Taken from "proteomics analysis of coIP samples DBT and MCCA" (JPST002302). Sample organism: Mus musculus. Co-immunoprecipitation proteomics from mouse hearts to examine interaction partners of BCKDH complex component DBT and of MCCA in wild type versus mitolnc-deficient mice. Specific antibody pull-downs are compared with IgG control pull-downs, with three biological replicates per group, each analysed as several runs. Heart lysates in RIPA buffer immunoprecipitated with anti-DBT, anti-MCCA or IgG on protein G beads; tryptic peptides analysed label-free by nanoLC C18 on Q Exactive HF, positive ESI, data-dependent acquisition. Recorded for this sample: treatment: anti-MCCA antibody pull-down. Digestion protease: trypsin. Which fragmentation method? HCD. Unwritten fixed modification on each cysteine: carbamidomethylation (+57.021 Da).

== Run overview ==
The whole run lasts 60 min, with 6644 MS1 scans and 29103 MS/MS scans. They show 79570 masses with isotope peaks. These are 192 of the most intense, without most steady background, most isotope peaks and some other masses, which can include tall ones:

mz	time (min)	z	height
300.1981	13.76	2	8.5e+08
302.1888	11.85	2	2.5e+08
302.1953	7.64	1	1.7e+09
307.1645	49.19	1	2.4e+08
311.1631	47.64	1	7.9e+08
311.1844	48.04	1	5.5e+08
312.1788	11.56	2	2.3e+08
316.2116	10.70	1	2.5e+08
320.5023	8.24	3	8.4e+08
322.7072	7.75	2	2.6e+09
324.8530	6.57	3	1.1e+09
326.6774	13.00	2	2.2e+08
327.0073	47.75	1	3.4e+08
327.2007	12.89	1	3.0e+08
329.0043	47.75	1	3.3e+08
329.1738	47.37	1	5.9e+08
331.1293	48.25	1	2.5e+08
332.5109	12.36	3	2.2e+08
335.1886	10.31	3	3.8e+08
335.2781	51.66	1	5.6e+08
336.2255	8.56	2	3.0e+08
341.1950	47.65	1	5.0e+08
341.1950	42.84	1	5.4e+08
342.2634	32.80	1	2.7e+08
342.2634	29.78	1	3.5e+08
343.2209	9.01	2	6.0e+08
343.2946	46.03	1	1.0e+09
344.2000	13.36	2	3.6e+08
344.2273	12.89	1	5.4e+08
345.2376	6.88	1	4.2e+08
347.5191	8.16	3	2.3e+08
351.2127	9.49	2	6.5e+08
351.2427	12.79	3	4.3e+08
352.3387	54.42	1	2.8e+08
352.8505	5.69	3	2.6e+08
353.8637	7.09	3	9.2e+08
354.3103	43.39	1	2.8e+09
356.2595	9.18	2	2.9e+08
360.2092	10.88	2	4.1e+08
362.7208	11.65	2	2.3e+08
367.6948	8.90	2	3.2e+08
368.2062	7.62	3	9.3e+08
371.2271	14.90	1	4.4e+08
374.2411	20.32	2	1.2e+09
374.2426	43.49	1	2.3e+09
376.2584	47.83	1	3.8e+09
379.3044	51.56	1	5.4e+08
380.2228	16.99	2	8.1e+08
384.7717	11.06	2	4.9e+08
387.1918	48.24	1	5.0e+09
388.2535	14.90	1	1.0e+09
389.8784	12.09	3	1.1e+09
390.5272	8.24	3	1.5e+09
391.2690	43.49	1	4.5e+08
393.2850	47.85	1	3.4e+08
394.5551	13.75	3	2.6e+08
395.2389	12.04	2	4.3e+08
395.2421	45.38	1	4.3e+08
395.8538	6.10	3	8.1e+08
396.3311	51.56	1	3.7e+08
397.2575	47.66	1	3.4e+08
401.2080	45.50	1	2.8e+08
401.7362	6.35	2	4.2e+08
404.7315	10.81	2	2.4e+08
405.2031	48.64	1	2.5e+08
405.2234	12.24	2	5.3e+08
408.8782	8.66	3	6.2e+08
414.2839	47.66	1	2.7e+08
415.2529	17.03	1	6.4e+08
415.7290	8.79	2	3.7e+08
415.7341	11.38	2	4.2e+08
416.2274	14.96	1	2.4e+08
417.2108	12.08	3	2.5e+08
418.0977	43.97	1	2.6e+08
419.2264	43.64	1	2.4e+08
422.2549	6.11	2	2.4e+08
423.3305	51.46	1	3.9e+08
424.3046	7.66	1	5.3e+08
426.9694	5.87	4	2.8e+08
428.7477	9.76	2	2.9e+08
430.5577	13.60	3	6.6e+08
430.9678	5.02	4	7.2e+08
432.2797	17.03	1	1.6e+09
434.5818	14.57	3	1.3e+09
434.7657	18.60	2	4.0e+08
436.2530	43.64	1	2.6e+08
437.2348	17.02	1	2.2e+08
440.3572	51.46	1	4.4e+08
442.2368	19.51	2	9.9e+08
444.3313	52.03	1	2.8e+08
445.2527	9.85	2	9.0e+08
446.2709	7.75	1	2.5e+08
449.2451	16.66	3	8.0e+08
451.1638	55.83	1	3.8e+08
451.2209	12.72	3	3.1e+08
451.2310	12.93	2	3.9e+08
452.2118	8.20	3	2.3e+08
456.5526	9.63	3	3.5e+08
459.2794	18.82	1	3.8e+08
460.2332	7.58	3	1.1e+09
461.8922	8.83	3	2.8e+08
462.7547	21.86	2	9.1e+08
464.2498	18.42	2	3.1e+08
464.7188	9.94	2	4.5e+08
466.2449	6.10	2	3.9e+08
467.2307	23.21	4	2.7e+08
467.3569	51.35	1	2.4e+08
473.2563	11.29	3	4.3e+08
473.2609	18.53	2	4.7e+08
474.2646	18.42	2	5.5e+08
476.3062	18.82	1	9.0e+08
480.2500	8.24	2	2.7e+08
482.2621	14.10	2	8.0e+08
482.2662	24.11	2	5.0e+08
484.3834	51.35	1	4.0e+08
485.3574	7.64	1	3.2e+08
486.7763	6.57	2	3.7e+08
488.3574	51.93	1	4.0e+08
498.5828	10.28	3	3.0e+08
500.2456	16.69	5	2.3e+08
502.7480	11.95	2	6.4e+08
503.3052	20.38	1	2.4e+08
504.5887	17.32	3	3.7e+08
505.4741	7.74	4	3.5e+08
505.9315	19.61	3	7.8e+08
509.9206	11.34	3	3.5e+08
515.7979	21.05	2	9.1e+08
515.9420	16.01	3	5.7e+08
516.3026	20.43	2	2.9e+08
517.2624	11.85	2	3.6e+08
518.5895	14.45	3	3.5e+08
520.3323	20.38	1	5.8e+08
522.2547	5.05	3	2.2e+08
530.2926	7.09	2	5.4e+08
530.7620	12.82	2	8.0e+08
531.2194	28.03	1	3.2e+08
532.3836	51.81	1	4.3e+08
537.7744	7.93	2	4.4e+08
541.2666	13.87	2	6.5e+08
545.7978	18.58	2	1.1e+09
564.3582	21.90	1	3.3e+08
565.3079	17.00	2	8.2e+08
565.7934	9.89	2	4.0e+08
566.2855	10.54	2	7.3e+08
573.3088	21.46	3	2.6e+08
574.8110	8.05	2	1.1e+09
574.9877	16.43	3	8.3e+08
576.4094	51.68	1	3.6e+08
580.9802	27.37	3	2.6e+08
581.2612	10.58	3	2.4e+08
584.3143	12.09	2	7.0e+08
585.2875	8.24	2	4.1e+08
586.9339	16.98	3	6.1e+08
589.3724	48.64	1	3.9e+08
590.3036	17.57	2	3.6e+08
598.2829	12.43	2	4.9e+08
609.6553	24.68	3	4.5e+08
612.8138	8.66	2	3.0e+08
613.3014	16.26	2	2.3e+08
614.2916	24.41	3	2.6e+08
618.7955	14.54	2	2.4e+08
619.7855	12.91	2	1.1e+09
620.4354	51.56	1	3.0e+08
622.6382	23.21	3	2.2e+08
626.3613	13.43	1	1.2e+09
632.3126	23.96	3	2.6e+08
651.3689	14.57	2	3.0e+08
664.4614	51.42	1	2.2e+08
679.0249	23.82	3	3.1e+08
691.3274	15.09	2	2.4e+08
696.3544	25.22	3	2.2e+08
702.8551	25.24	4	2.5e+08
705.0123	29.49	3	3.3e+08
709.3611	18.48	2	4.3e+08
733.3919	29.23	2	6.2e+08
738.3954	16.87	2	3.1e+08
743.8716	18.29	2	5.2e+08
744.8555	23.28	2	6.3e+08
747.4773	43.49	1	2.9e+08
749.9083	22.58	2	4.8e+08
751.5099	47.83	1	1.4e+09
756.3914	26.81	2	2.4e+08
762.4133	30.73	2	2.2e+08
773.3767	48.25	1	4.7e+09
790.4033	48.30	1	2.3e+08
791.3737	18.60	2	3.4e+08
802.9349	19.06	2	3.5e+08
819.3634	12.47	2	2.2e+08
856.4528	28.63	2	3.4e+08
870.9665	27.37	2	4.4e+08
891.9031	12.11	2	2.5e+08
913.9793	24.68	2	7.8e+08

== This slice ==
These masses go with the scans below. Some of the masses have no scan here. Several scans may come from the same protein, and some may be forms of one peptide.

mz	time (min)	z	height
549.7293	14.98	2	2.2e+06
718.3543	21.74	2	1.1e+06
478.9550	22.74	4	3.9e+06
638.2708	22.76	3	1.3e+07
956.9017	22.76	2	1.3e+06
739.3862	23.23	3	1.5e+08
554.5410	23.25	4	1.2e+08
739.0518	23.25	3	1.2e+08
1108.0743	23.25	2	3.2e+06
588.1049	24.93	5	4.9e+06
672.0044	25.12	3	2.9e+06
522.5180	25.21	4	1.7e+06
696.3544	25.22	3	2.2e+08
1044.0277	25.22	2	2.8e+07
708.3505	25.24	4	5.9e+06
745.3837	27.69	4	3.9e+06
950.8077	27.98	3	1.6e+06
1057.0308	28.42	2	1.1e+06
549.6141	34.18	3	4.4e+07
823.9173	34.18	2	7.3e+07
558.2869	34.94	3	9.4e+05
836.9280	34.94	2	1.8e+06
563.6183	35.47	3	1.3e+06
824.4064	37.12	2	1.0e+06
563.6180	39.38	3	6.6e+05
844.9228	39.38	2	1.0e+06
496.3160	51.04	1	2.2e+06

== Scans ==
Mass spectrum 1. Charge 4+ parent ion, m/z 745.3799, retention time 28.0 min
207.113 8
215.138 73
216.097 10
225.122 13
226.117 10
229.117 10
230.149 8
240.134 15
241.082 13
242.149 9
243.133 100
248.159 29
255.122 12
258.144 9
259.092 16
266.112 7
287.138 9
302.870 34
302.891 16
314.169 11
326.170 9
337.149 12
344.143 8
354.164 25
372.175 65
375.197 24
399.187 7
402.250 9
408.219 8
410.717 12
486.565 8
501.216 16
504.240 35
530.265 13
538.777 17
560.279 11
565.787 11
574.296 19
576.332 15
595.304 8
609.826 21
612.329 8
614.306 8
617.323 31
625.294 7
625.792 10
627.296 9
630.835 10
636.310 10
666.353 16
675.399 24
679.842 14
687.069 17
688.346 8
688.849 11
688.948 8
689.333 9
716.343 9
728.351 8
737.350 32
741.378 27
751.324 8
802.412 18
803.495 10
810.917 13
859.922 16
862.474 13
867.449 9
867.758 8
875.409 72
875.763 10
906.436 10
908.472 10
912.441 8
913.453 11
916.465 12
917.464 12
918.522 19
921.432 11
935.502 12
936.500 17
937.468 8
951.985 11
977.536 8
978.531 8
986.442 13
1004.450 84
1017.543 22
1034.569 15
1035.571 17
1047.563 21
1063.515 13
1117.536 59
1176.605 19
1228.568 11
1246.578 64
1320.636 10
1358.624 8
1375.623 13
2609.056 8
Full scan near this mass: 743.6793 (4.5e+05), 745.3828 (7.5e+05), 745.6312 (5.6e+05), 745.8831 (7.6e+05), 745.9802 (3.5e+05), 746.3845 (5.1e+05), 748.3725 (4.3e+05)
Ranked matches: {"(ac)-KALQEAHQQALDDLQAEEDKVNTLTK": "65%", "K(ac)ALQEAHQQALDDLQAEEDKVNTLTK": "15%"}
The site of the modification is ambiguous.
Protein: Myosin-6 (Myh6, Q02566) (or a close relative), if the peptide is right
Peak labels, taking the likeliest candidate:
737.350,b13-NH3^2+
248.159,y2
675.399,y6
1047.563,y9
918.522,y8
574.296,b10^2+
1176.605,y10
538.777,b9^2+
859.922,y15^2+
576.332,y5
679.842,b12-NH3^2+
225.122,b2-NH3
530.265,b9-NH3^2+
916.465,y16^2+
410.717,b7^2+
951.985,y17^2+
688.849,b12^2+ isotope
803.495,y7
630.835,b11^2+
242.149,b2
402.250,y7^2+
230.149,y2-H2O
344.143,int. LDD
595.304,b5-NH3
688.346,b12^2+
612.329,b5

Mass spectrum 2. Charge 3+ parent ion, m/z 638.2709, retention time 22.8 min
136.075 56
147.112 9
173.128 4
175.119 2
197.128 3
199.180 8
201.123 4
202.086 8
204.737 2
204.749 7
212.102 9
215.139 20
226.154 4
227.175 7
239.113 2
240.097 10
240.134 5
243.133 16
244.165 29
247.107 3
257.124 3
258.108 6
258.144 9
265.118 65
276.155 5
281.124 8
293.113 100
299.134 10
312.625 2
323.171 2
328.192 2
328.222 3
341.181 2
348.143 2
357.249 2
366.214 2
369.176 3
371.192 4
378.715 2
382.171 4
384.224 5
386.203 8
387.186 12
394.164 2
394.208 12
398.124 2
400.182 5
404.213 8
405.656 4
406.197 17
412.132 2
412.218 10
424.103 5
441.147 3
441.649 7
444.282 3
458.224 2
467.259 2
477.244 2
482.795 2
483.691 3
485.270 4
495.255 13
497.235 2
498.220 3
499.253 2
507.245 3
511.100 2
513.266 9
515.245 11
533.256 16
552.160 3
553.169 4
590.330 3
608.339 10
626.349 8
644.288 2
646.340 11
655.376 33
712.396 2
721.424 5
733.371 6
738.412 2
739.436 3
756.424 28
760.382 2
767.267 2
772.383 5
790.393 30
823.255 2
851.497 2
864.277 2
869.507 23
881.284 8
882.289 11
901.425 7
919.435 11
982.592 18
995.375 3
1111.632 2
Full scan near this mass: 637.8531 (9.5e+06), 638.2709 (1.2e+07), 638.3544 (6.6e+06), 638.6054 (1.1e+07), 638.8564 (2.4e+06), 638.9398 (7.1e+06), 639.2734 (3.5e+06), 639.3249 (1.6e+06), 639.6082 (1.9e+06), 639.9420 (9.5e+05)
Ranked matches: {"LEQQVDDLEGSLEQEK + an iron(III) ion in place of three protons (+52.911 Da) (site open)": "90%"}
Protein: Myosin-6 (Myh6, Q02566) (or a close relative)
Peak labels:
790.393,y7
215.139,a2
533.256,y4
243.133,b2
387.186,y3-NH3
515.245,y4-H2O
646.340,y5
919.435,y8
147.112,y1
258.144,y2-H2O
881.284,b7
386.203,y3-H2O
404.213,y3
901.425,y8-H2O
733.371,y6
276.155,y2
772.383,y7-H2O
371.192,b3
499.253,b4
458.224,int. SLEQ
511.100,int. QVD(fe)D

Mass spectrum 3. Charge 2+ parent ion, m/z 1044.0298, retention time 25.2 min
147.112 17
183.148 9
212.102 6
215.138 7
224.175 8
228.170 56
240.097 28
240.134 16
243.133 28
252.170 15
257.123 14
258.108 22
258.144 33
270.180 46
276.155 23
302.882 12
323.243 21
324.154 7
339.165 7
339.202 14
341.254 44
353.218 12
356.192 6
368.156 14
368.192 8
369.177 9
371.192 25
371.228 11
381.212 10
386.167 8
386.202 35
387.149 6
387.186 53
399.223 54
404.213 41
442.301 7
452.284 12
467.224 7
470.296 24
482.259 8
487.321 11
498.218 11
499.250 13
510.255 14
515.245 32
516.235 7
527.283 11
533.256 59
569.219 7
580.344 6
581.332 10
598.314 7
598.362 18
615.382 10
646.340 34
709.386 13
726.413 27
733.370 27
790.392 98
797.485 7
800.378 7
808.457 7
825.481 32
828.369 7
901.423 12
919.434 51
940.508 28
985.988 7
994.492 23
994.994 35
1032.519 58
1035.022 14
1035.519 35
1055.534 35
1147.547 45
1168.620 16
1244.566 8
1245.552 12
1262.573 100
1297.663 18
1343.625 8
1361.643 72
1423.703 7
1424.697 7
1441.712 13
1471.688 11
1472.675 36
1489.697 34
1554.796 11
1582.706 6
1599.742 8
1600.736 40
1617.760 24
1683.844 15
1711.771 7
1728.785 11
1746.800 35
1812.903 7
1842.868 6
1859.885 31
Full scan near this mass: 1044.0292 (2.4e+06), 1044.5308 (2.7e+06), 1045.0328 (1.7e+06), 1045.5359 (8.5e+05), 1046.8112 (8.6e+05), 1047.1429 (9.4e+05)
Compared with scan 2, the neutral mass is about 174.25 Da heavier. Recurring here: scan 2's y1, y2, y3, y4, y5, y6, y7 and y8. Shifted by that mass: that scan's b7 to 1055.534 (b9 here).
Ranked matches: {"VKLEQQVDDLEGSLEQEK": "99%"}
Protein: Myosin-6 (Myh6, Q02566) (or a close relative)
Peak labels:
1262.573,y11
790.392,y7
1361.643,y12
533.256,y4
1032.519,y9
228.170,b2
387.186,y3-NH3
919.434,y8
1147.547,y10
341.254,b3
404.213,y3
1600.736,y14-NH3
1472.675,y13-NH3
1035.519,prec-NH3^2+
386.202,y3-H2O
1746.800,y15
1055.534,b9
994.994,y17^2+ isotope
646.340,y5
1489.697,y13
258.144,y2-H2O
515.245,y4-H2O
825.481,b7
1859.885,y16
940.508,b8
243.133,int. LE
240.097,int. EQ-H2O
726.413,b6
733.370,y6
371.192,int. LEQ
470.296,b4
1617.760,y14
276.155,y2
994.492,y17^2+
258.108,int. EQ
323.243,b3-H2O
1297.663,b11
147.112,y1
1168.620,b10
1683.844,b15
257.123,int. QQ
368.156,int. EQQ-H2O
1035.022,prec-H2O^2+
499.250,int. LEQQ
709.386,b6-NH3
1441.712,b13
1245.552,y11-NH3
353.218,int. KLE-H2O
901.423,y8-H2O
452.284,b4-H2O
1554.796,b14
1728.785,y15-H2O
371.228,int. KLE
1471.688,y13-H2O
581.332,b5-NH3
1343.625,y12-H2O
386.167,int. EQQ
1599.742,y14-H2O
1244.566,y11-H2O
800.378,y14-H2O^2+
215.138,int. LE-CO
1424.697,b13-NH3
442.301,a4
1423.703,b13-H2O
985.988,y17-NH3^2+
808.457,b7-NH3
797.485,a7
1842.868,y16-NH3
356.192,int. QQV
387.149,int. EQE
580.344,b5-H2O

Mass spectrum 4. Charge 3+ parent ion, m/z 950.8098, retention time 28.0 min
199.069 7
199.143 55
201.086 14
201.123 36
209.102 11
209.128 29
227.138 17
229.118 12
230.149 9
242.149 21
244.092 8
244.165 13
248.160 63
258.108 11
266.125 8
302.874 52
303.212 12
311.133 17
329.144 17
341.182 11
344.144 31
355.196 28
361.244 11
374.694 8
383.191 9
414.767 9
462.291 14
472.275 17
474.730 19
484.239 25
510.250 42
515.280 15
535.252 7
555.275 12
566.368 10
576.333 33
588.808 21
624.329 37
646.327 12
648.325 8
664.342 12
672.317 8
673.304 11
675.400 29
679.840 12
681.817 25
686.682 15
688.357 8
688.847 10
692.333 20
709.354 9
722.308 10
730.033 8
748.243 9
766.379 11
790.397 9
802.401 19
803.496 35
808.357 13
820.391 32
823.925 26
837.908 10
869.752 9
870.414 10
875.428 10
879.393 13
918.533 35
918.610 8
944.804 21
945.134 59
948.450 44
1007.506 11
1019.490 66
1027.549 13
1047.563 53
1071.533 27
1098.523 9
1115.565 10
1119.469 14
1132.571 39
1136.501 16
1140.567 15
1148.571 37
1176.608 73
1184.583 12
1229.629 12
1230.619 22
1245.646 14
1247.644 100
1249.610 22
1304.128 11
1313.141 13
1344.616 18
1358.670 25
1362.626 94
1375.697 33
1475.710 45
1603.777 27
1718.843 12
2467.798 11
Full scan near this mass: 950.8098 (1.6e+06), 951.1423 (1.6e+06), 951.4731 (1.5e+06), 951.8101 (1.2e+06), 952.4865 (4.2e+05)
Ranked matches: {"(ac)-ALQEAHQQALDDLQAEEDKVNTLTK": "30%"}
Protein: Myosin-6 (Myh6, Q02566) (or a close relative), if the peptide is right
Peak labels:
1247.644,y11
1362.626,b12
1176.608,y10
1019.490,b9
248.160,y2
945.134,prec-NH3^3+
199.143,a2
1047.563,y9
1475.710,b13
948.450,b8
510.250,b9^2+
1132.571,b10
624.329,y11^2+
1148.571,y20^2+
201.123,int. LD-CO
918.533,y8
803.496,y7
576.333,y5
1375.697,y12
820.391,b7
344.144,int. LDD
675.400,y6
209.128,b2-H2O
355.196,b3
1603.777,b14
1071.533,y19-NH3^2+
484.239,b4
1358.670,y12-NH3
681.817,b12^2+
1230.619,y11-NH3
588.808,y10^2+
944.804,prec-H2O^3+
242.149,int. LQ
692.333,b6
474.730,b8^2+
1344.616,b12-H2O
311.133,int. QEA-H2O
329.144,int. QEA
227.138,b2
515.280,y9-H2O^2+
201.086,int. EA
462.291,y4
1229.629,y11-H2O
1718.843,y15
679.840,y12-NH3^2+
664.342,a6
229.118,int. LD
555.275,b5
673.304,b12-NH3^2+
361.244,y3
209.102,int. AH
1304.128,y23-NH3^2+
1007.506,y18-NH3^2+
258.108,int. QE
837.908,b15^2+
875.428,y23^3+
230.149,y2-H2O
688.357,y12^2+
266.125,int. HQ

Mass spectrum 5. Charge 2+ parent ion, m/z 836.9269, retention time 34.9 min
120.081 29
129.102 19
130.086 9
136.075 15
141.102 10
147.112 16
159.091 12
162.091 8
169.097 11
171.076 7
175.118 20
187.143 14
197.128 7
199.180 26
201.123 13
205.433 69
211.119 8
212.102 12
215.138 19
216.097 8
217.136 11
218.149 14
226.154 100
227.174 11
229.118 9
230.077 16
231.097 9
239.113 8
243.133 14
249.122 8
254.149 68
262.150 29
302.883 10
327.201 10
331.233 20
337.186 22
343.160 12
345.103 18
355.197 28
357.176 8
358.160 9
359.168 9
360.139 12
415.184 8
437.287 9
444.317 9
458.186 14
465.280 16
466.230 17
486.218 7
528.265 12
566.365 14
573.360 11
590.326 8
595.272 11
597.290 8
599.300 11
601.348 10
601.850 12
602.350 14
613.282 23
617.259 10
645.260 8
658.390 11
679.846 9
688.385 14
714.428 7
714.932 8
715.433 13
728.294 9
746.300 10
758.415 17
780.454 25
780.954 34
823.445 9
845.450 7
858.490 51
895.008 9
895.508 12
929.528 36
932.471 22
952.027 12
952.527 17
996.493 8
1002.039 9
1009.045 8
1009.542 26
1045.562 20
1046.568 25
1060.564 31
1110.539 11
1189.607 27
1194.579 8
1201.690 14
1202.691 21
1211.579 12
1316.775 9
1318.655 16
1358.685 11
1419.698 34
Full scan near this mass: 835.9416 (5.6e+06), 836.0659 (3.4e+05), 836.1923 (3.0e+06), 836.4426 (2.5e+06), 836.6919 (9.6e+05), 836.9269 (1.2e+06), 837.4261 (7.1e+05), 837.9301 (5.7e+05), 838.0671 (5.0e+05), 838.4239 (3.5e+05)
Ranked matches: {"(+26)-NLTEEMAGLDEIIAK": "85%"}
Protein: Myosin-6 (Myh6, Q02566)
Peak labels:
226.154,a2
254.149,b2
858.490,y8
929.528,y9
1419.698,y13
1060.564,y10
355.197,b3
1189.607,y11
613.282,b5
337.186,b3-H2O
331.233,y3
129.102,y1-H2O
466.230,b4-H2O
147.112,y1
1318.655,y12
688.385,y6
218.149,y2
201.123,y2-NH3
360.139,int. TEE
573.360,y5
595.272,b5-H2O
327.201,a3
358.160,int. LDE
444.317,y4
130.086,y1-NH3
415.184,int. GLDE
357.176,int. AGLD

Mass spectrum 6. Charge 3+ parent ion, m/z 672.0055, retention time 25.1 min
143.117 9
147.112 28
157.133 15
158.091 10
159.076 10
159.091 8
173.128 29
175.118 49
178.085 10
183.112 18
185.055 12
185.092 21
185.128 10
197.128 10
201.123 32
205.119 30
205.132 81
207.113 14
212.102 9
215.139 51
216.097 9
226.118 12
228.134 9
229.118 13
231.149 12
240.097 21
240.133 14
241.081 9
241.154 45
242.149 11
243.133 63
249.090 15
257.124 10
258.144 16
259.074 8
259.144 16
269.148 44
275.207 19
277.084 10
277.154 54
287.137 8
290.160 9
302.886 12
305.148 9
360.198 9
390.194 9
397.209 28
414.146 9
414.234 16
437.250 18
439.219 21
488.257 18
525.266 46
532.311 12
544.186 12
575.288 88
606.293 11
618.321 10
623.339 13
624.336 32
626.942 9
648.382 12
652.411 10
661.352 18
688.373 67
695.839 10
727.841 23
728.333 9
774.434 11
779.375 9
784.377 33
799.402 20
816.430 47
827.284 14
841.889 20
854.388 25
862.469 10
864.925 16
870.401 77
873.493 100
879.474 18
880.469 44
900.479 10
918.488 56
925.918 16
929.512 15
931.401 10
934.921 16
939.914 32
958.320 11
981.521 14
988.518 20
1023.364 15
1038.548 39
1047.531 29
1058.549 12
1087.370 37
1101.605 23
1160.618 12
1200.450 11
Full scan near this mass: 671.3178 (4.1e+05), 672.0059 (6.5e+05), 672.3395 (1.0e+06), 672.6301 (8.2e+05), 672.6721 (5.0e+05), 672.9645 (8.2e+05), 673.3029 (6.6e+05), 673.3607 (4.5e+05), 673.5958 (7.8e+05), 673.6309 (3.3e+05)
Ranked matches: {"(+26)-LEQQVDDLEGSLEQEKK": "90%"}
Protein: Myosin-6 (Myh6, Q02566) (or a close relative)
Peak labels:
918.488,y8
525.266,b4
241.154,a2
269.148,b2
624.336,b5
1047.531,y9
397.209,b3
147.112,y1
854.388,b7
275.207,y2
661.352,y5
258.144,y4-NH3^2+
864.925,y15-NH3^2+
532.311,y4
1160.618,y10
774.434,y6
900.479,y8-H2O
695.839,y12^2+

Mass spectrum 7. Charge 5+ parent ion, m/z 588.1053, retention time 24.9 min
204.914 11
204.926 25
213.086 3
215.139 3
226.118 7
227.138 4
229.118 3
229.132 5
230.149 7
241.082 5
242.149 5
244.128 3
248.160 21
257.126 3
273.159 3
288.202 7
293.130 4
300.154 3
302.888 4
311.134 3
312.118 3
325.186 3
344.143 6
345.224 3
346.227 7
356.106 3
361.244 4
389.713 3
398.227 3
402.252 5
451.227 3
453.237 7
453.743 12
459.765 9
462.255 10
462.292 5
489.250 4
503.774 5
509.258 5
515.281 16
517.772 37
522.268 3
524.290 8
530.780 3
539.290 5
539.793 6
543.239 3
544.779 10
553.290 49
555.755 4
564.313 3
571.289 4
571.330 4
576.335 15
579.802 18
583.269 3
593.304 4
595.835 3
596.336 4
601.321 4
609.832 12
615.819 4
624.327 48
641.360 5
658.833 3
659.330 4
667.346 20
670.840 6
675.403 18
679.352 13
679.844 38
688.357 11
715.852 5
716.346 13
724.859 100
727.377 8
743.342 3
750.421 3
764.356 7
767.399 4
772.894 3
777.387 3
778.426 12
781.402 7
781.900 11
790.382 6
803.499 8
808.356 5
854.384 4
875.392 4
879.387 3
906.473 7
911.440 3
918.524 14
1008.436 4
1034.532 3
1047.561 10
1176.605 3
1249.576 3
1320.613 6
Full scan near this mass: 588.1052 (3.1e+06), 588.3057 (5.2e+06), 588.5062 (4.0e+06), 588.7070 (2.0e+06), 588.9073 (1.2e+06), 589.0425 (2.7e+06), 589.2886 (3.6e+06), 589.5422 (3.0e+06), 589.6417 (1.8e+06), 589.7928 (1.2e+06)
Ranked matches: {"KALQEAHQQALDDLQAEEDKVNTLTK": "99%"}
Protein: Myosin-6 (Myh6, Q02566) (or a close relative)
Peak labels:
724.859,b13^2+
553.290,b10^2+
624.327,y11^2+
679.844,y12-NH3^2+
517.772,b9^2+
248.160,y2
667.346,b12^2+
579.802,y10-H2O^2+
675.403,y6
515.281,y9-H2O^2+
576.335,y5
918.524,y8
679.352,y12-H2O^2+
716.346,b13-NH3^2+
609.832,b11^2+
778.426,b7
453.743,b8^2+
688.357,y12^2+
781.900,b14^2+ isotope
1047.561,y9
544.779,b10-NH3^2+
459.765,y8^2+
803.499,y7
524.290,y9^2+
906.473,b8
781.402,b14^2+
230.149,y2-H2O
344.143,int. LDD
402.252,y7^2+
509.258,b9-NH3^2+
462.292,y4
641.360,b6
242.149,int. LQ
715.852,b13-H2O^2+
615.819,y11-NH3^2+
361.244,y3
659.330,b12-NH3^2+ isotope
601.321,b11-NH3^2+
1176.605,y10
244.128,int. DK
215.139,int. TL
750.421,a7
658.833,b12-NH3^2+
257.126,int. QQ
389.713,b7^2+
300.154,int. ALD
1034.532,b9
772.894,b14-NH3^2+
229.118,int. LD
Probably mixed in: HVEVQVFGDHHGNAVYLFER (4+, m/z 589.04): y3 451.227, y4 564.313, b5 593.304, y5 727.377

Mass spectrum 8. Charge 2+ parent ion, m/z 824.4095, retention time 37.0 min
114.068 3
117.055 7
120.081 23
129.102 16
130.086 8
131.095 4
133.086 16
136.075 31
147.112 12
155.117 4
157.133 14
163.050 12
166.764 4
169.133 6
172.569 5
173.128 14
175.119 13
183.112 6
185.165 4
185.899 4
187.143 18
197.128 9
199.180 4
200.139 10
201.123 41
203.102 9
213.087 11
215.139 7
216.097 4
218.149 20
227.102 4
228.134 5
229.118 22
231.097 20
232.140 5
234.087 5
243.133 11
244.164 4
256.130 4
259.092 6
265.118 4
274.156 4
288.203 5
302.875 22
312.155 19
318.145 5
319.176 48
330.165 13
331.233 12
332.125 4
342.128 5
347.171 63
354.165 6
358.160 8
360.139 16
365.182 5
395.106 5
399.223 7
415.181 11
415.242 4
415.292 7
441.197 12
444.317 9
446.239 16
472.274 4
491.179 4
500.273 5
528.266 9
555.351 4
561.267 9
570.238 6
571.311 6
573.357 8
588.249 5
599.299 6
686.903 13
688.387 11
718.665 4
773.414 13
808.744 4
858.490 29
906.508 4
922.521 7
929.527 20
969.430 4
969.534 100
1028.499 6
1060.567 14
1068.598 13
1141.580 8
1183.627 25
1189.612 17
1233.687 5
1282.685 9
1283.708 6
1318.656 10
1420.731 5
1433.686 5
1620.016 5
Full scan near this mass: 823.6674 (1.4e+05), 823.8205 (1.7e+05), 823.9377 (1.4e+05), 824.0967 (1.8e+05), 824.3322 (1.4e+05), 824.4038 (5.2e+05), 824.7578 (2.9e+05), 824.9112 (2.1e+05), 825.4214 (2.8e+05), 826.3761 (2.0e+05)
Against scan 5, this peptide measures about 25.03 Da lighter. Shared peaks include scan 5's y4, y5, y6, y8, y9, y10, y11 and y12. Shifted by that mass: that scan's b2 to 229.118, b3 to 330.165, b5 to 588.249.
Ranked matches: {"N(deam)LTEEMAGLDEIIAK": "99%"}
Protein: Myosin-6 (Myh6, Q02566)
Peak labels:
201.123,a2
858.490,y8
229.118,b2
218.149,y2
929.527,y9
312.155,b3-H2O
1189.612,y11
129.102,y1-H2O
360.139,int. TEE
1060.567,y10
330.165,b3
331.233,y3
441.197,b4-H2O
147.112,y1
415.181,int. GLDE
688.387,y6
1318.656,y12
200.139,y2-H2O
444.317,y4
358.160,int. LDE
130.086,y1-NH3
573.357,y5
570.238,b5-H2O
588.249,b5
342.128,int. TEE-H2O
555.351,y5-H2O
332.125,int. EMA
491.179,int. TEEM

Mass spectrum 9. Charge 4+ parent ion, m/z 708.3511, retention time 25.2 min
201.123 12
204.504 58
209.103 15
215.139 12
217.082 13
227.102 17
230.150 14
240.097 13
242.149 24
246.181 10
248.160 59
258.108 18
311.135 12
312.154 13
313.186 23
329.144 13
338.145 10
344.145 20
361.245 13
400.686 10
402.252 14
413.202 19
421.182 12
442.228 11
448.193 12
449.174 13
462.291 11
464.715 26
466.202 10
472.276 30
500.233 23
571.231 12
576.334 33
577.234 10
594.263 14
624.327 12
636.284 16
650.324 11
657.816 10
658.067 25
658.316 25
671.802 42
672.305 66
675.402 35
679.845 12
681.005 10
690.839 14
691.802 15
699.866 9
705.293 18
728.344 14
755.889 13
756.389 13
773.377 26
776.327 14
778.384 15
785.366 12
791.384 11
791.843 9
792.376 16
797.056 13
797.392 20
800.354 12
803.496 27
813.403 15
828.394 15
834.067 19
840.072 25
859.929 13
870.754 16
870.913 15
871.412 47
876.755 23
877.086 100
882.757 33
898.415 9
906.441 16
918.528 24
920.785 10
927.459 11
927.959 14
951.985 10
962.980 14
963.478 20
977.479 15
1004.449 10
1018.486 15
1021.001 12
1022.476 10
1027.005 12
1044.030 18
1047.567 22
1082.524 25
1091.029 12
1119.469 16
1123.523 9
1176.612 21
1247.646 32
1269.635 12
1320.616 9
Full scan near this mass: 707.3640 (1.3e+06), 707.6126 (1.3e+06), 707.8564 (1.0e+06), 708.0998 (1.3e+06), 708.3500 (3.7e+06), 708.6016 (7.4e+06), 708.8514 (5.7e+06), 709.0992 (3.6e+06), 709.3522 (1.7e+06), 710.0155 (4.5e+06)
Ranked matches: none found

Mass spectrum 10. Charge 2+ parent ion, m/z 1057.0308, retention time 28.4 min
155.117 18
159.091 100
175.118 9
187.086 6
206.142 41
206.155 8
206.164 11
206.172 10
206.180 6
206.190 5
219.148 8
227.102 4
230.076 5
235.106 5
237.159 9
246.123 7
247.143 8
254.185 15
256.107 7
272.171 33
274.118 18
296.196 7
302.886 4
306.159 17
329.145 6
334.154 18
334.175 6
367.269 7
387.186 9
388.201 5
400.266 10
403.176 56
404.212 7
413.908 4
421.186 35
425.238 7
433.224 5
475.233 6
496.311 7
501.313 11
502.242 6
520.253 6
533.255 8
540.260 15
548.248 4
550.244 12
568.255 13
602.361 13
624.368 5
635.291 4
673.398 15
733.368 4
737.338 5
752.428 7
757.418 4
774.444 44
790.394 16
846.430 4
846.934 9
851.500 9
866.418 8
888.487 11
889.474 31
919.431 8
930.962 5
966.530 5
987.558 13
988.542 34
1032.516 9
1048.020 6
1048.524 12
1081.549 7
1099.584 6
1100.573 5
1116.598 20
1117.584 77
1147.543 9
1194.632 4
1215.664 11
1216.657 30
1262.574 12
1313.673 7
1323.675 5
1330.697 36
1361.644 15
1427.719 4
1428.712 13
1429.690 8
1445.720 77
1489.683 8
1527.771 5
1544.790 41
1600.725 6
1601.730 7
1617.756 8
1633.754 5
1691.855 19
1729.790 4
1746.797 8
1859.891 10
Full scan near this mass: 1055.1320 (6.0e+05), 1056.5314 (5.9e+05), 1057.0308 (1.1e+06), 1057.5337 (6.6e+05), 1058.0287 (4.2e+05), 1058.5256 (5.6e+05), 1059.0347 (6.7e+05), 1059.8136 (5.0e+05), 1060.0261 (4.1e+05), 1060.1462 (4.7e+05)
Against scan 3, this peptide measures about 26.00 Da heavier. The peaks in common include scan 3's y8, y9, y10, y11, y12, y14, y15 and y16. Shifted by that mass: scan 3's b6 to 752.428, b7 to 851.500, b8 to 966.530, b9 to 1081.549, b10 to 1194.632.
Ranked matches: {"(+26)-VKLEQQVDDLEGSLEQEK": "80%"}
Protein: Myosin-6 (Myh6, Q02566) (or a close relative), if the peptide is right
Peak labels:
1691.855,b15-H2O
790.394,y7
254.185,b2
1361.644,y12
1048.524,prec-NH3^2+
1262.574,y11
1859.891,y16
1032.516,y9
237.159,b2-NH3
1147.543,y10
851.500,b7
387.186,y3-NH3
1746.797,y15
533.255,y4
1617.756,y14
919.431,y8
752.428,b6
496.311,b4
1601.730,y14-NH3 isotope
404.212,y3
1081.549,b9
367.269,b3
1048.020,prec-H2O^2+
1600.725,y14-NH3
1323.675,b11
624.368,b5
966.530,b8
733.368,y6
1194.632,b10
846.430,b15-H2O^2+

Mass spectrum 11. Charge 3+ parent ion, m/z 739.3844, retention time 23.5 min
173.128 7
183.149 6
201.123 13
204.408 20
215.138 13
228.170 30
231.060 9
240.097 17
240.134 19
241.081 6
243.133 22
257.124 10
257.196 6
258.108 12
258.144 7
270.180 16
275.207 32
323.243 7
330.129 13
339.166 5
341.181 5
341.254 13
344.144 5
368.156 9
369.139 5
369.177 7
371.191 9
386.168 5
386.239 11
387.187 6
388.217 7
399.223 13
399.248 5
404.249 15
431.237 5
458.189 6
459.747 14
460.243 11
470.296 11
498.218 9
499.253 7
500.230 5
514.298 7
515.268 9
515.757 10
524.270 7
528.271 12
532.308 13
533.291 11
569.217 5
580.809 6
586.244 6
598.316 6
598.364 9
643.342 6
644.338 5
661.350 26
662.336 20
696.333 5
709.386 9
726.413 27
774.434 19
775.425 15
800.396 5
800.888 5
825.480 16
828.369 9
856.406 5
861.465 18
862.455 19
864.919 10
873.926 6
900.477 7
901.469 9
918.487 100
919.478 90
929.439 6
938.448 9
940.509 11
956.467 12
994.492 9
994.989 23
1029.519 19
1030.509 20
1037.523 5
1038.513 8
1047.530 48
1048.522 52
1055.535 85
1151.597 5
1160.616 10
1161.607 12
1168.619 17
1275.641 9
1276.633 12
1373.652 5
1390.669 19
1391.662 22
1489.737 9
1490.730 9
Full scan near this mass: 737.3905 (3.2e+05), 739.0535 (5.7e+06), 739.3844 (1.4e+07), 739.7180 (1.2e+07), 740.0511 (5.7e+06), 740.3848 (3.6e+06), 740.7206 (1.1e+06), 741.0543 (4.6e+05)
Ranked matches: {"VKLEQQVDDLEGSLEQEKK at M+1": "45%", "VKLEQQVDDLEGSLEQ(deam)EKK": "15%"}
A deamidated peptide is hard to tell from a heavier isotope of the unmodified one.
Protein: Myosin-6 (Myh6, Q02566) (or a close relative), if the peptide is right
Peak labels, taking the likeliest candidate:
918.487,y8
1055.535,b9
1047.530,y9
275.207,y2
228.170,b2
726.413,b6
661.350,y5
994.989,y17^2+ isotope
243.133,int. LE
1391.662,y12 isotope
1030.509,y9-NH3
1390.669,y12
1029.519,y9-H2O
774.434,y6
861.465,y7
240.097,int. EQ-H2O
1168.619,b10
825.480,b7
404.249,y3
459.747,y8^2+
532.308,y4
215.138,int. LE-CO
201.123,int. SL
330.129,int. VDD
341.254,b3
258.108,int. EQ
1276.633,y11 isotope
528.271,b9^2+
470.296,b4
386.239,y3-H2O
940.509,b8
1160.616,y10
864.919,y15-NH3^2+
257.124,int. QQ
515.757,y9-NH3^2+
1275.641,y11
231.060,int. DD
1490.730,y13 isotope
994.492,y17^2+
371.191,int. LEQ
515.268,y9-H2O^2+
709.386,b6-NH3
368.156,int. EQQ-H2O
901.469,y8-NH3
1489.737,y13
1038.513,b9-NH3
173.128,int. SL-CO
900.477,y8-H2O
323.243,b3-H2O
258.144,y4-NH3^2+
514.298,y4-H2O
499.253,int. LEQQ
524.270,y9^2+
643.342,y5-H2O
458.189,int. QVDD
580.809,y10^2+
387.187,int. LEGS
257.196,y2-H2O
929.439,y16-NH3^2+
344.144,int. DDL
431.237,y7^2+
1037.523,b9-H2O
800.888,y14-NH3^2+
1151.597,b10-NH3
386.168,int. EQQ
1373.652,y12-NH3
800.396,y14-H2O^2+

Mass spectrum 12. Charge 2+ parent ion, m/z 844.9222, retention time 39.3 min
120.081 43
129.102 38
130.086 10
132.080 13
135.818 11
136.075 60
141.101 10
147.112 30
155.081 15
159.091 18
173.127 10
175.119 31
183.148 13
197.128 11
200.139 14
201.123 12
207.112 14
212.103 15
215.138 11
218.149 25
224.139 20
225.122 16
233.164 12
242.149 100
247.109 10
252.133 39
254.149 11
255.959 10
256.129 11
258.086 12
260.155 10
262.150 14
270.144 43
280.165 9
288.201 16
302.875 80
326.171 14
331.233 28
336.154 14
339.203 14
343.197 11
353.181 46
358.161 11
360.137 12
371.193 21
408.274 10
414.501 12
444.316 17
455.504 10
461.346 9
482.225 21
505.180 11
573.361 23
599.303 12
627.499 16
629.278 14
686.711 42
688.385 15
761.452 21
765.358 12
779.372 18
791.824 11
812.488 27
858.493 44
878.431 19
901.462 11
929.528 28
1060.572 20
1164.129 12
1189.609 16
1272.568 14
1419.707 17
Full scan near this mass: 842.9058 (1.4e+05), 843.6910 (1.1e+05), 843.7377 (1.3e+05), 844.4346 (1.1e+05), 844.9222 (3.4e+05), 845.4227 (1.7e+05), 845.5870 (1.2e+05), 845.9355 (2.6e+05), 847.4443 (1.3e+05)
Against scan 5, this peptide measures about 15.99 Da heavier. Shared peaks include scan 5's y4, y5, y6, y8, y9, y10, y11 and y13. Shifted by that mass: scan 5's b2 to 270.144, b3 to 371.193, b5 to 629.278.
Ranked matches: {"(ac)-NLTEEMAGLDEIIAK": "90%"}
Protein: Myosin-6 (Myh6, Q02566)
Peak labels:
242.149,a2
353.181,b3-H2O
858.493,y8
270.144,b2
252.133,b2-H2O
129.102,y1-H2O
147.112,y1
331.233,y3
929.528,y9
218.149,y2
573.361,y5
371.193,b3
482.225,b4-H2O
1060.572,y10
444.316,y4
1419.707,y13
1189.609,y11
688.385,y6
200.139,y2-H2O
629.278,b5
201.123,y2-NH3
360.137,int. TEE
343.197,a3
358.161,int. LDE
130.086,y1-NH3

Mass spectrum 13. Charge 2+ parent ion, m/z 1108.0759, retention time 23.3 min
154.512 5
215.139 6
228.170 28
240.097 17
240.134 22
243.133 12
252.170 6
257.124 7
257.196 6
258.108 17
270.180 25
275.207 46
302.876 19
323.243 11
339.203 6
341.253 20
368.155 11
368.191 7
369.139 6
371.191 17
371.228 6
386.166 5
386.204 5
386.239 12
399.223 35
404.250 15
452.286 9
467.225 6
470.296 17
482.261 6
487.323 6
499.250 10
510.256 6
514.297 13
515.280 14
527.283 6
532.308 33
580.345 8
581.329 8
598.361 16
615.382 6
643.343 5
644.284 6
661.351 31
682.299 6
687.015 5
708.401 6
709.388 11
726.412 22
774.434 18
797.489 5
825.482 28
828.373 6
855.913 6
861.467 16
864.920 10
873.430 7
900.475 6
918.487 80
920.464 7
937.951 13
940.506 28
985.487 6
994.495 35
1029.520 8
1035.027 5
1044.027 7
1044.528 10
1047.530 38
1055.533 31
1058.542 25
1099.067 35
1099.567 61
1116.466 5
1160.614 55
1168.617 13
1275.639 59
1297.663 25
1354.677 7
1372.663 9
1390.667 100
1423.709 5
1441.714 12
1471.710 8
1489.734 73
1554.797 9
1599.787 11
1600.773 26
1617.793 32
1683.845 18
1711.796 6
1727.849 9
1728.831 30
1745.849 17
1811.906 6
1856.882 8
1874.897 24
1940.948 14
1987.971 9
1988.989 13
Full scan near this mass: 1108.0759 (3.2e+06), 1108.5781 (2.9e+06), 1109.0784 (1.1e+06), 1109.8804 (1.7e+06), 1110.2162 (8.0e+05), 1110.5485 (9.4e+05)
Relative to scan 3, the neutral mass is about 128.09 Da heavier. The peaks in common include that scan's b7, b8, b9, b10, b11, b13, b14 and b15. Shifted by that mass: scan 3's y1 to 275.207 (y2 here), y2 to 404.250 (y3 here), y3 to 532.308 (y4 here), y4 to 661.351 (y5 here), y5 to 774.434 (y6 here).
Ranked matches: {"VKLEQQVDDLEGSLEQEKK": "99%"}
Protein: Myosin-6 (Myh6, Q02566) (or a close relative)
Peak labels:
1390.667,y12
918.487,y8
1489.734,y13
1099.567,prec-NH3^2+
1275.639,y11
1160.614,y10
275.207,y2
1047.530,y9
994.495,y17^2+
1099.067,prec-H2O^2+
532.308,y4
1617.793,y14
1055.533,b9
661.351,y5
1728.831,y15-NH3
940.506,b8
825.482,b7
228.170,b2
1600.773,y14-NH3
1297.663,b11
1058.542,y18^2+
1874.897,y16
726.412,b6
341.253,b3
774.434,y6
1683.845,b15
240.097,int. EQ-H2O
470.296,b4
371.191,int. LEQ
1745.849,y15
258.108,int. EQ
598.361,b5
861.467,y7
404.250,y3
515.280,y4-NH3
1940.948,b17
937.951,y16^2+
1168.617,b10
1988.989,y17 isotope
514.297,y4-H2O
243.133,int. LE
1441.714,b13
386.239,y3-H2O
323.243,b3-H2O
368.155,int. EQQ-H2O
1599.787,y14-H2O
709.388,b6-NH3
864.920,y15-NH3^2+
499.250,int. LEQQ
1372.663,y12-H2O
452.286,b4-H2O
1727.849,y15-H2O
1987.971,y17
1554.797,b14
1856.882,y16-H2O
581.329,b5-NH3
580.345,b5-H2O
1029.520,y9-H2O
1354.677,b12
873.430,y15^2+
368.191,int. QEK-H2O
257.124,int. QQ
1811.906,b16
708.401,b6-H2O
215.139,int. LE-CO
371.228,int. KLE
985.487,y17-H2O^2+
257.196,y2-H2O
900.475,y8-H2O
797.489,a7
386.166,int. EQQ
1035.027,b18^2+
386.204,int. QEK
1423.709,b13-H2O
643.343,y5-H2O

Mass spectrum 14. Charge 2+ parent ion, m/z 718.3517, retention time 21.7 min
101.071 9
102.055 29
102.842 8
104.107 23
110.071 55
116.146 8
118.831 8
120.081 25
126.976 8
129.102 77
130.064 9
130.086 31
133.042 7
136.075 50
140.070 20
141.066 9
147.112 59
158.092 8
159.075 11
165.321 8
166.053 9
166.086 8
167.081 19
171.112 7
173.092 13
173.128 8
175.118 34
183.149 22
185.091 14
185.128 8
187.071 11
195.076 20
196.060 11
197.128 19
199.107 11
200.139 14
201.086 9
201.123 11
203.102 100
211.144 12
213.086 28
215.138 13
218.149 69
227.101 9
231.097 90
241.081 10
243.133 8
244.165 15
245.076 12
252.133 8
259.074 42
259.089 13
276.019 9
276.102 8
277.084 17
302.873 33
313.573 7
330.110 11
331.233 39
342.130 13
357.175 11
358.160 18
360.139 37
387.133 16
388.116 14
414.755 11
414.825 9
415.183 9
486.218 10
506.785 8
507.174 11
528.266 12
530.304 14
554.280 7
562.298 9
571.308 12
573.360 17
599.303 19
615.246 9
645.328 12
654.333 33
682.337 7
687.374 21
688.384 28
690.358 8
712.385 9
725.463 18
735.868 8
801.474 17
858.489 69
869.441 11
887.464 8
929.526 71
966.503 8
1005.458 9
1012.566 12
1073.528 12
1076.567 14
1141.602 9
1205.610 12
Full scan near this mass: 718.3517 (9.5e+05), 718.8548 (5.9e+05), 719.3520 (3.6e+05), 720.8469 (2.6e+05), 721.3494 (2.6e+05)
Relative to scan 8, this peptide measures about 212.12 Da lighter. Shared peaks include that scan's y1, y2, y3, y5, y6, y8 and y9.
Ranked matches: {"TEEM(ox)AGLDEIIAK": "99%"}
Protein: Myosin-6 (Myh6, Q02566)
Peak labels:
203.102,a2
231.097,b2
129.102,y1-H2O
929.526,y9
218.149,y2
858.489,y8
147.112,y1
331.233,y3
360.139,b3
130.086,y1-NH3
102.055,imm(E)
213.086,b2-H2O
688.384,y6
358.160,int. LDE
801.474,y7
573.360,y5
1076.567,y10
200.139,y2-H2O
342.130,b3-H2O
1012.566,y10-CH4SO
1205.610,y11
357.175,int. AGLD
201.123,y2-NH3
507.174,b4
1141.602,y11-CH4SO
415.183,int. GLDE
276.102,int. M(ox)AG

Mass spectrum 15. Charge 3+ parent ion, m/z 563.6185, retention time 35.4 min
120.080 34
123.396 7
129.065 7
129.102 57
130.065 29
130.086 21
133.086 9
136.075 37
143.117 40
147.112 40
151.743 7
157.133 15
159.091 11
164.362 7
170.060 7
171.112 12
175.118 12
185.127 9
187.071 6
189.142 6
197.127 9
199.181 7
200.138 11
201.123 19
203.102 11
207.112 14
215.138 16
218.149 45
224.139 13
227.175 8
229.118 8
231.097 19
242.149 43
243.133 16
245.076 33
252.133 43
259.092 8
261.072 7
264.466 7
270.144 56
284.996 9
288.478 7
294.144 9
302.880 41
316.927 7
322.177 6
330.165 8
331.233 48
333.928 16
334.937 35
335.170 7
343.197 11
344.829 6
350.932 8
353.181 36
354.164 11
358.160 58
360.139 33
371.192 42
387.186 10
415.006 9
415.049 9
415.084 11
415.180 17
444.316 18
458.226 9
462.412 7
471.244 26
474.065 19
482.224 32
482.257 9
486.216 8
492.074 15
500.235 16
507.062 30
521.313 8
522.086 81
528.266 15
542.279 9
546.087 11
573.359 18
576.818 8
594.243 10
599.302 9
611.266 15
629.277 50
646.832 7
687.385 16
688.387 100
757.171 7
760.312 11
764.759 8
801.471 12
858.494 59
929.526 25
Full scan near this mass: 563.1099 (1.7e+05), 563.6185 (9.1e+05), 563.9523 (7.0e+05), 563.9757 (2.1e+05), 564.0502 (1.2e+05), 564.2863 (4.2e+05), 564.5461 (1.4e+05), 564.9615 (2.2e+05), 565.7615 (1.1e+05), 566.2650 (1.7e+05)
Same neutral mass as scan 12, at another charge, but 4 min earlier. Recurring here: scan 12's y1, y2, y3, y4, y5, y6, y8 and y9.
Ranked matches: {"(ac)-NLTEEMAGLDEIIAK": "90%"}
Protein: Myosin-6 (Myh6, Q02566)
Peak labels:
688.387,y6
858.494,y8
358.160,int. LDE
129.102,y1-H2O
270.144,b2
629.277,b5
331.233,y3
218.149,y2
242.149,a2
252.133,b2-H2O
371.192,b3
143.117,int. GL-CO
147.112,y1
353.181,b3-H2O
360.139,int. TEE
245.076,int. DE
482.224,b4-H2O
471.244,int. LDEI
929.526,y9
130.086,y1-NH3
201.123,y2-NH3
231.097,int. TE
573.359,y5
444.316,y4
415.180,int. GLDE
215.138,int. LT
500.235,b4
243.133,int. EI
157.133,int. IA-CO
611.266,b5-H2O
801.471,y7
171.112,int. GL
203.102,int. TE-CO
760.312,b6
200.138,y2-H2O
354.164,b3-NH3
343.197,a3
197.127,int. LT-H2O
185.127,int. IA
227.175,int. II
259.092,int. EE
229.118,int. LD
199.181,int. II-CO
129.065,a1

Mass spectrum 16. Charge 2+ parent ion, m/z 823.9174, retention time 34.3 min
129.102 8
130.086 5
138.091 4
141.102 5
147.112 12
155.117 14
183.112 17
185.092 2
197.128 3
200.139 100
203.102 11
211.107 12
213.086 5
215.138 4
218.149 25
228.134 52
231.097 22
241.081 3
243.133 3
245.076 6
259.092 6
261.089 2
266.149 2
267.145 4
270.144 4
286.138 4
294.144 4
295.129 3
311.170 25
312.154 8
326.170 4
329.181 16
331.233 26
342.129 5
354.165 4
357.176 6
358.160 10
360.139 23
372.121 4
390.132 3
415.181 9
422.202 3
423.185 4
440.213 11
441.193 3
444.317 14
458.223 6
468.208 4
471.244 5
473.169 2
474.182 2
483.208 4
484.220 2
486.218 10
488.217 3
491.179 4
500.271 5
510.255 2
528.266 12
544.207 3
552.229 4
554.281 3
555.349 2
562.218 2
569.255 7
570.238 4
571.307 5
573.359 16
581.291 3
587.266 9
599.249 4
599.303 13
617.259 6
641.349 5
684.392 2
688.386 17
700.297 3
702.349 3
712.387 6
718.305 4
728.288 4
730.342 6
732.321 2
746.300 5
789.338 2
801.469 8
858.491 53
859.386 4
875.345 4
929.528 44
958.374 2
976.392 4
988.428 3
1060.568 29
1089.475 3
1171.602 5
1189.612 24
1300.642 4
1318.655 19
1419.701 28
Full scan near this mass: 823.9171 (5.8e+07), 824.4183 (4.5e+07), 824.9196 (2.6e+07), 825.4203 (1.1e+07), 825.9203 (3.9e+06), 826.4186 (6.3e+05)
Relative to scan 8, the neutral mass is about 0.98 Da lighter. Recurring here: that scan's y4, y5, y6, y8, y9, y10, y11 and y12. Moved by the same mass: scan 8's b2 to 228.134, b3 to 329.181, b5 to 587.266.
Ranked matches: {"NLTEEMAGLDEIIAK": "99%"}
Protein: Myosin-6 (Myh6, Q02566)
Peak labels:
200.139,a2
858.491,y8
228.134,b2
929.528,y9
1060.568,y10
1419.701,y13
331.233,y3
311.170,b3-H2O
218.149,y2
1189.612,y11
360.139,int. TEE
231.097,int. TE
1318.655,y12
688.386,y6
573.359,y5
329.181,b3
444.317,y4
147.112,y1
211.107,b2-NH3
203.102,int. TE-CO
440.213,b4-H2O
358.160,int. LDE
415.181,int. GLDE
587.266,b5
801.469,y7
129.102,y1-H2O
312.154,b3-NH3
569.255,b5-H2O
259.092,int. EE
245.076,int. DE
357.176,int. AGLD
458.223,b4
213.086,int. TE-H2O
471.244,int. LDEI
1171.602,y11-H2O
342.129,int. TEE-H2O
130.086,y1-NH3
1300.642,y12-H2O
718.305,b6
570.238,b5-NH3
215.138,int. LT
491.179,int. TEEM
286.138,int. GLD
372.121,int. EEM-H2O
390.132,int. EEM
700.297,b6-H2O
243.133,int. EI
197.128,int. LT-H2O
241.081,int. EE-H2O
441.193,b4-NH3
789.338,b7
555.349,y5-H2O
261.089,int. EM

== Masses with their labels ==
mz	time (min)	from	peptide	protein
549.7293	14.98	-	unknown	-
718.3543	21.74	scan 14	TEEM(ox)AGLDEIIAK	Myh6
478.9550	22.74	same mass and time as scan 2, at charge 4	LEQQVDDLEGSLEQEK with an iron(III) ion in place of three protons (+52.911 Da); the site is not settled	Myh6 (or a close relative)
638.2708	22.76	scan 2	LEQQVDDLEGSLEQEK + an iron(III) ion in place of three protons (+52.911 Da) (site open)	Myh6 (or a close relative)
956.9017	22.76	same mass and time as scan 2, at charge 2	LEQQVDDLEGSLEQEK plus an iron(III) ion in place of three protons (+52.911 Da), site not determined	Myh6 (or a close relative)
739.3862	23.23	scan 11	VKLEQQVDDLEGSLEQEKK at M+1 (only a guess)	Myh6 (or a close relative), if the peptide is right
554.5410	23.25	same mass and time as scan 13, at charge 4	VKLEQQVDDLEGSLEQEKK	Myh6 (or a close relative)
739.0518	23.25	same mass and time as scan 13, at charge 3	VKLEQQVDDLEGSLEQEKK	Myh6 (or a close relative)
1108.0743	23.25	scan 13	VKLEQQVDDLEGSLEQEKK	Myh6 (or a close relative)
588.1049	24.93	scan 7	KALQEAHQQALDDLQAEEDKVNTLTK	Myh6 (or a close relative)
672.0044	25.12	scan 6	(+26)-LEQQVDDLEGSLEQEKK	Myh6 (or a close relative)
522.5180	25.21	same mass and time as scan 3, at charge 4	VKLEQQVDDLEGSLEQEK	Myh6 (or a close relative)
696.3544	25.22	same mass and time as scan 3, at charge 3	VKLEQQVDDLEGSLEQEK	Myh6 (or a close relative)
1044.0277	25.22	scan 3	VKLEQQVDDLEGSLEQEK	Myh6 (or a close relative)
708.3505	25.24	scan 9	unknown	-
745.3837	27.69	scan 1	(ac)-KALQEAHQQALDDLQAEEDKVNTLTK (uncertain)	Myh6 (or a close relative), if the peptide is right
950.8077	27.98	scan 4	(ac)-ALQEAHQQALDDLQAEEDKVNTLTK (only a guess)	Myh6 (or a close relative), if the peptide is right
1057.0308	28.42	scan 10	(+26)-VKLEQQVDDLEGSLEQEK (uncertain)	Myh6 (or a close relative), if the peptide is right
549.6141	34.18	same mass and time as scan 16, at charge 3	NLTEEMAGLDEIIAK	Myh6
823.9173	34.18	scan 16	NLTEEMAGLDEIIAK	Myh6
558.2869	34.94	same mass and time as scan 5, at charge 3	(+26)-NLTEEMAGLDEIIAK	Myh6
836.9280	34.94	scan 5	(+26)-NLTEEMAGLDEIIAK	Myh6
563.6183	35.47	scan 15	(ac)-NLTEEMAGLDEIIAK	Myh6
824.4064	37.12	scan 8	N(deam)LTEEMAGLDEIIAK	Myh6
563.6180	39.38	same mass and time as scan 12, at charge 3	(ac)-NLTEEMAGLDEIIAK	Myh6
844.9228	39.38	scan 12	(ac)-NLTEEMAGLDEIIAK	Myh6
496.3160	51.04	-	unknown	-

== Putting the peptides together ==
- Scans 2, 3, 5, 6, 7, 8, 12, 13, 14, 15 and 16: 7 peptides of Myosin-6 (Myh6, Q02566). These scans cover residues 979-993, 999-1024 and 1027-1045 of its 1938 residues. 5 of the peptides could also come from a close relative. Scans 1, 4, 10 and 11 may belong here too.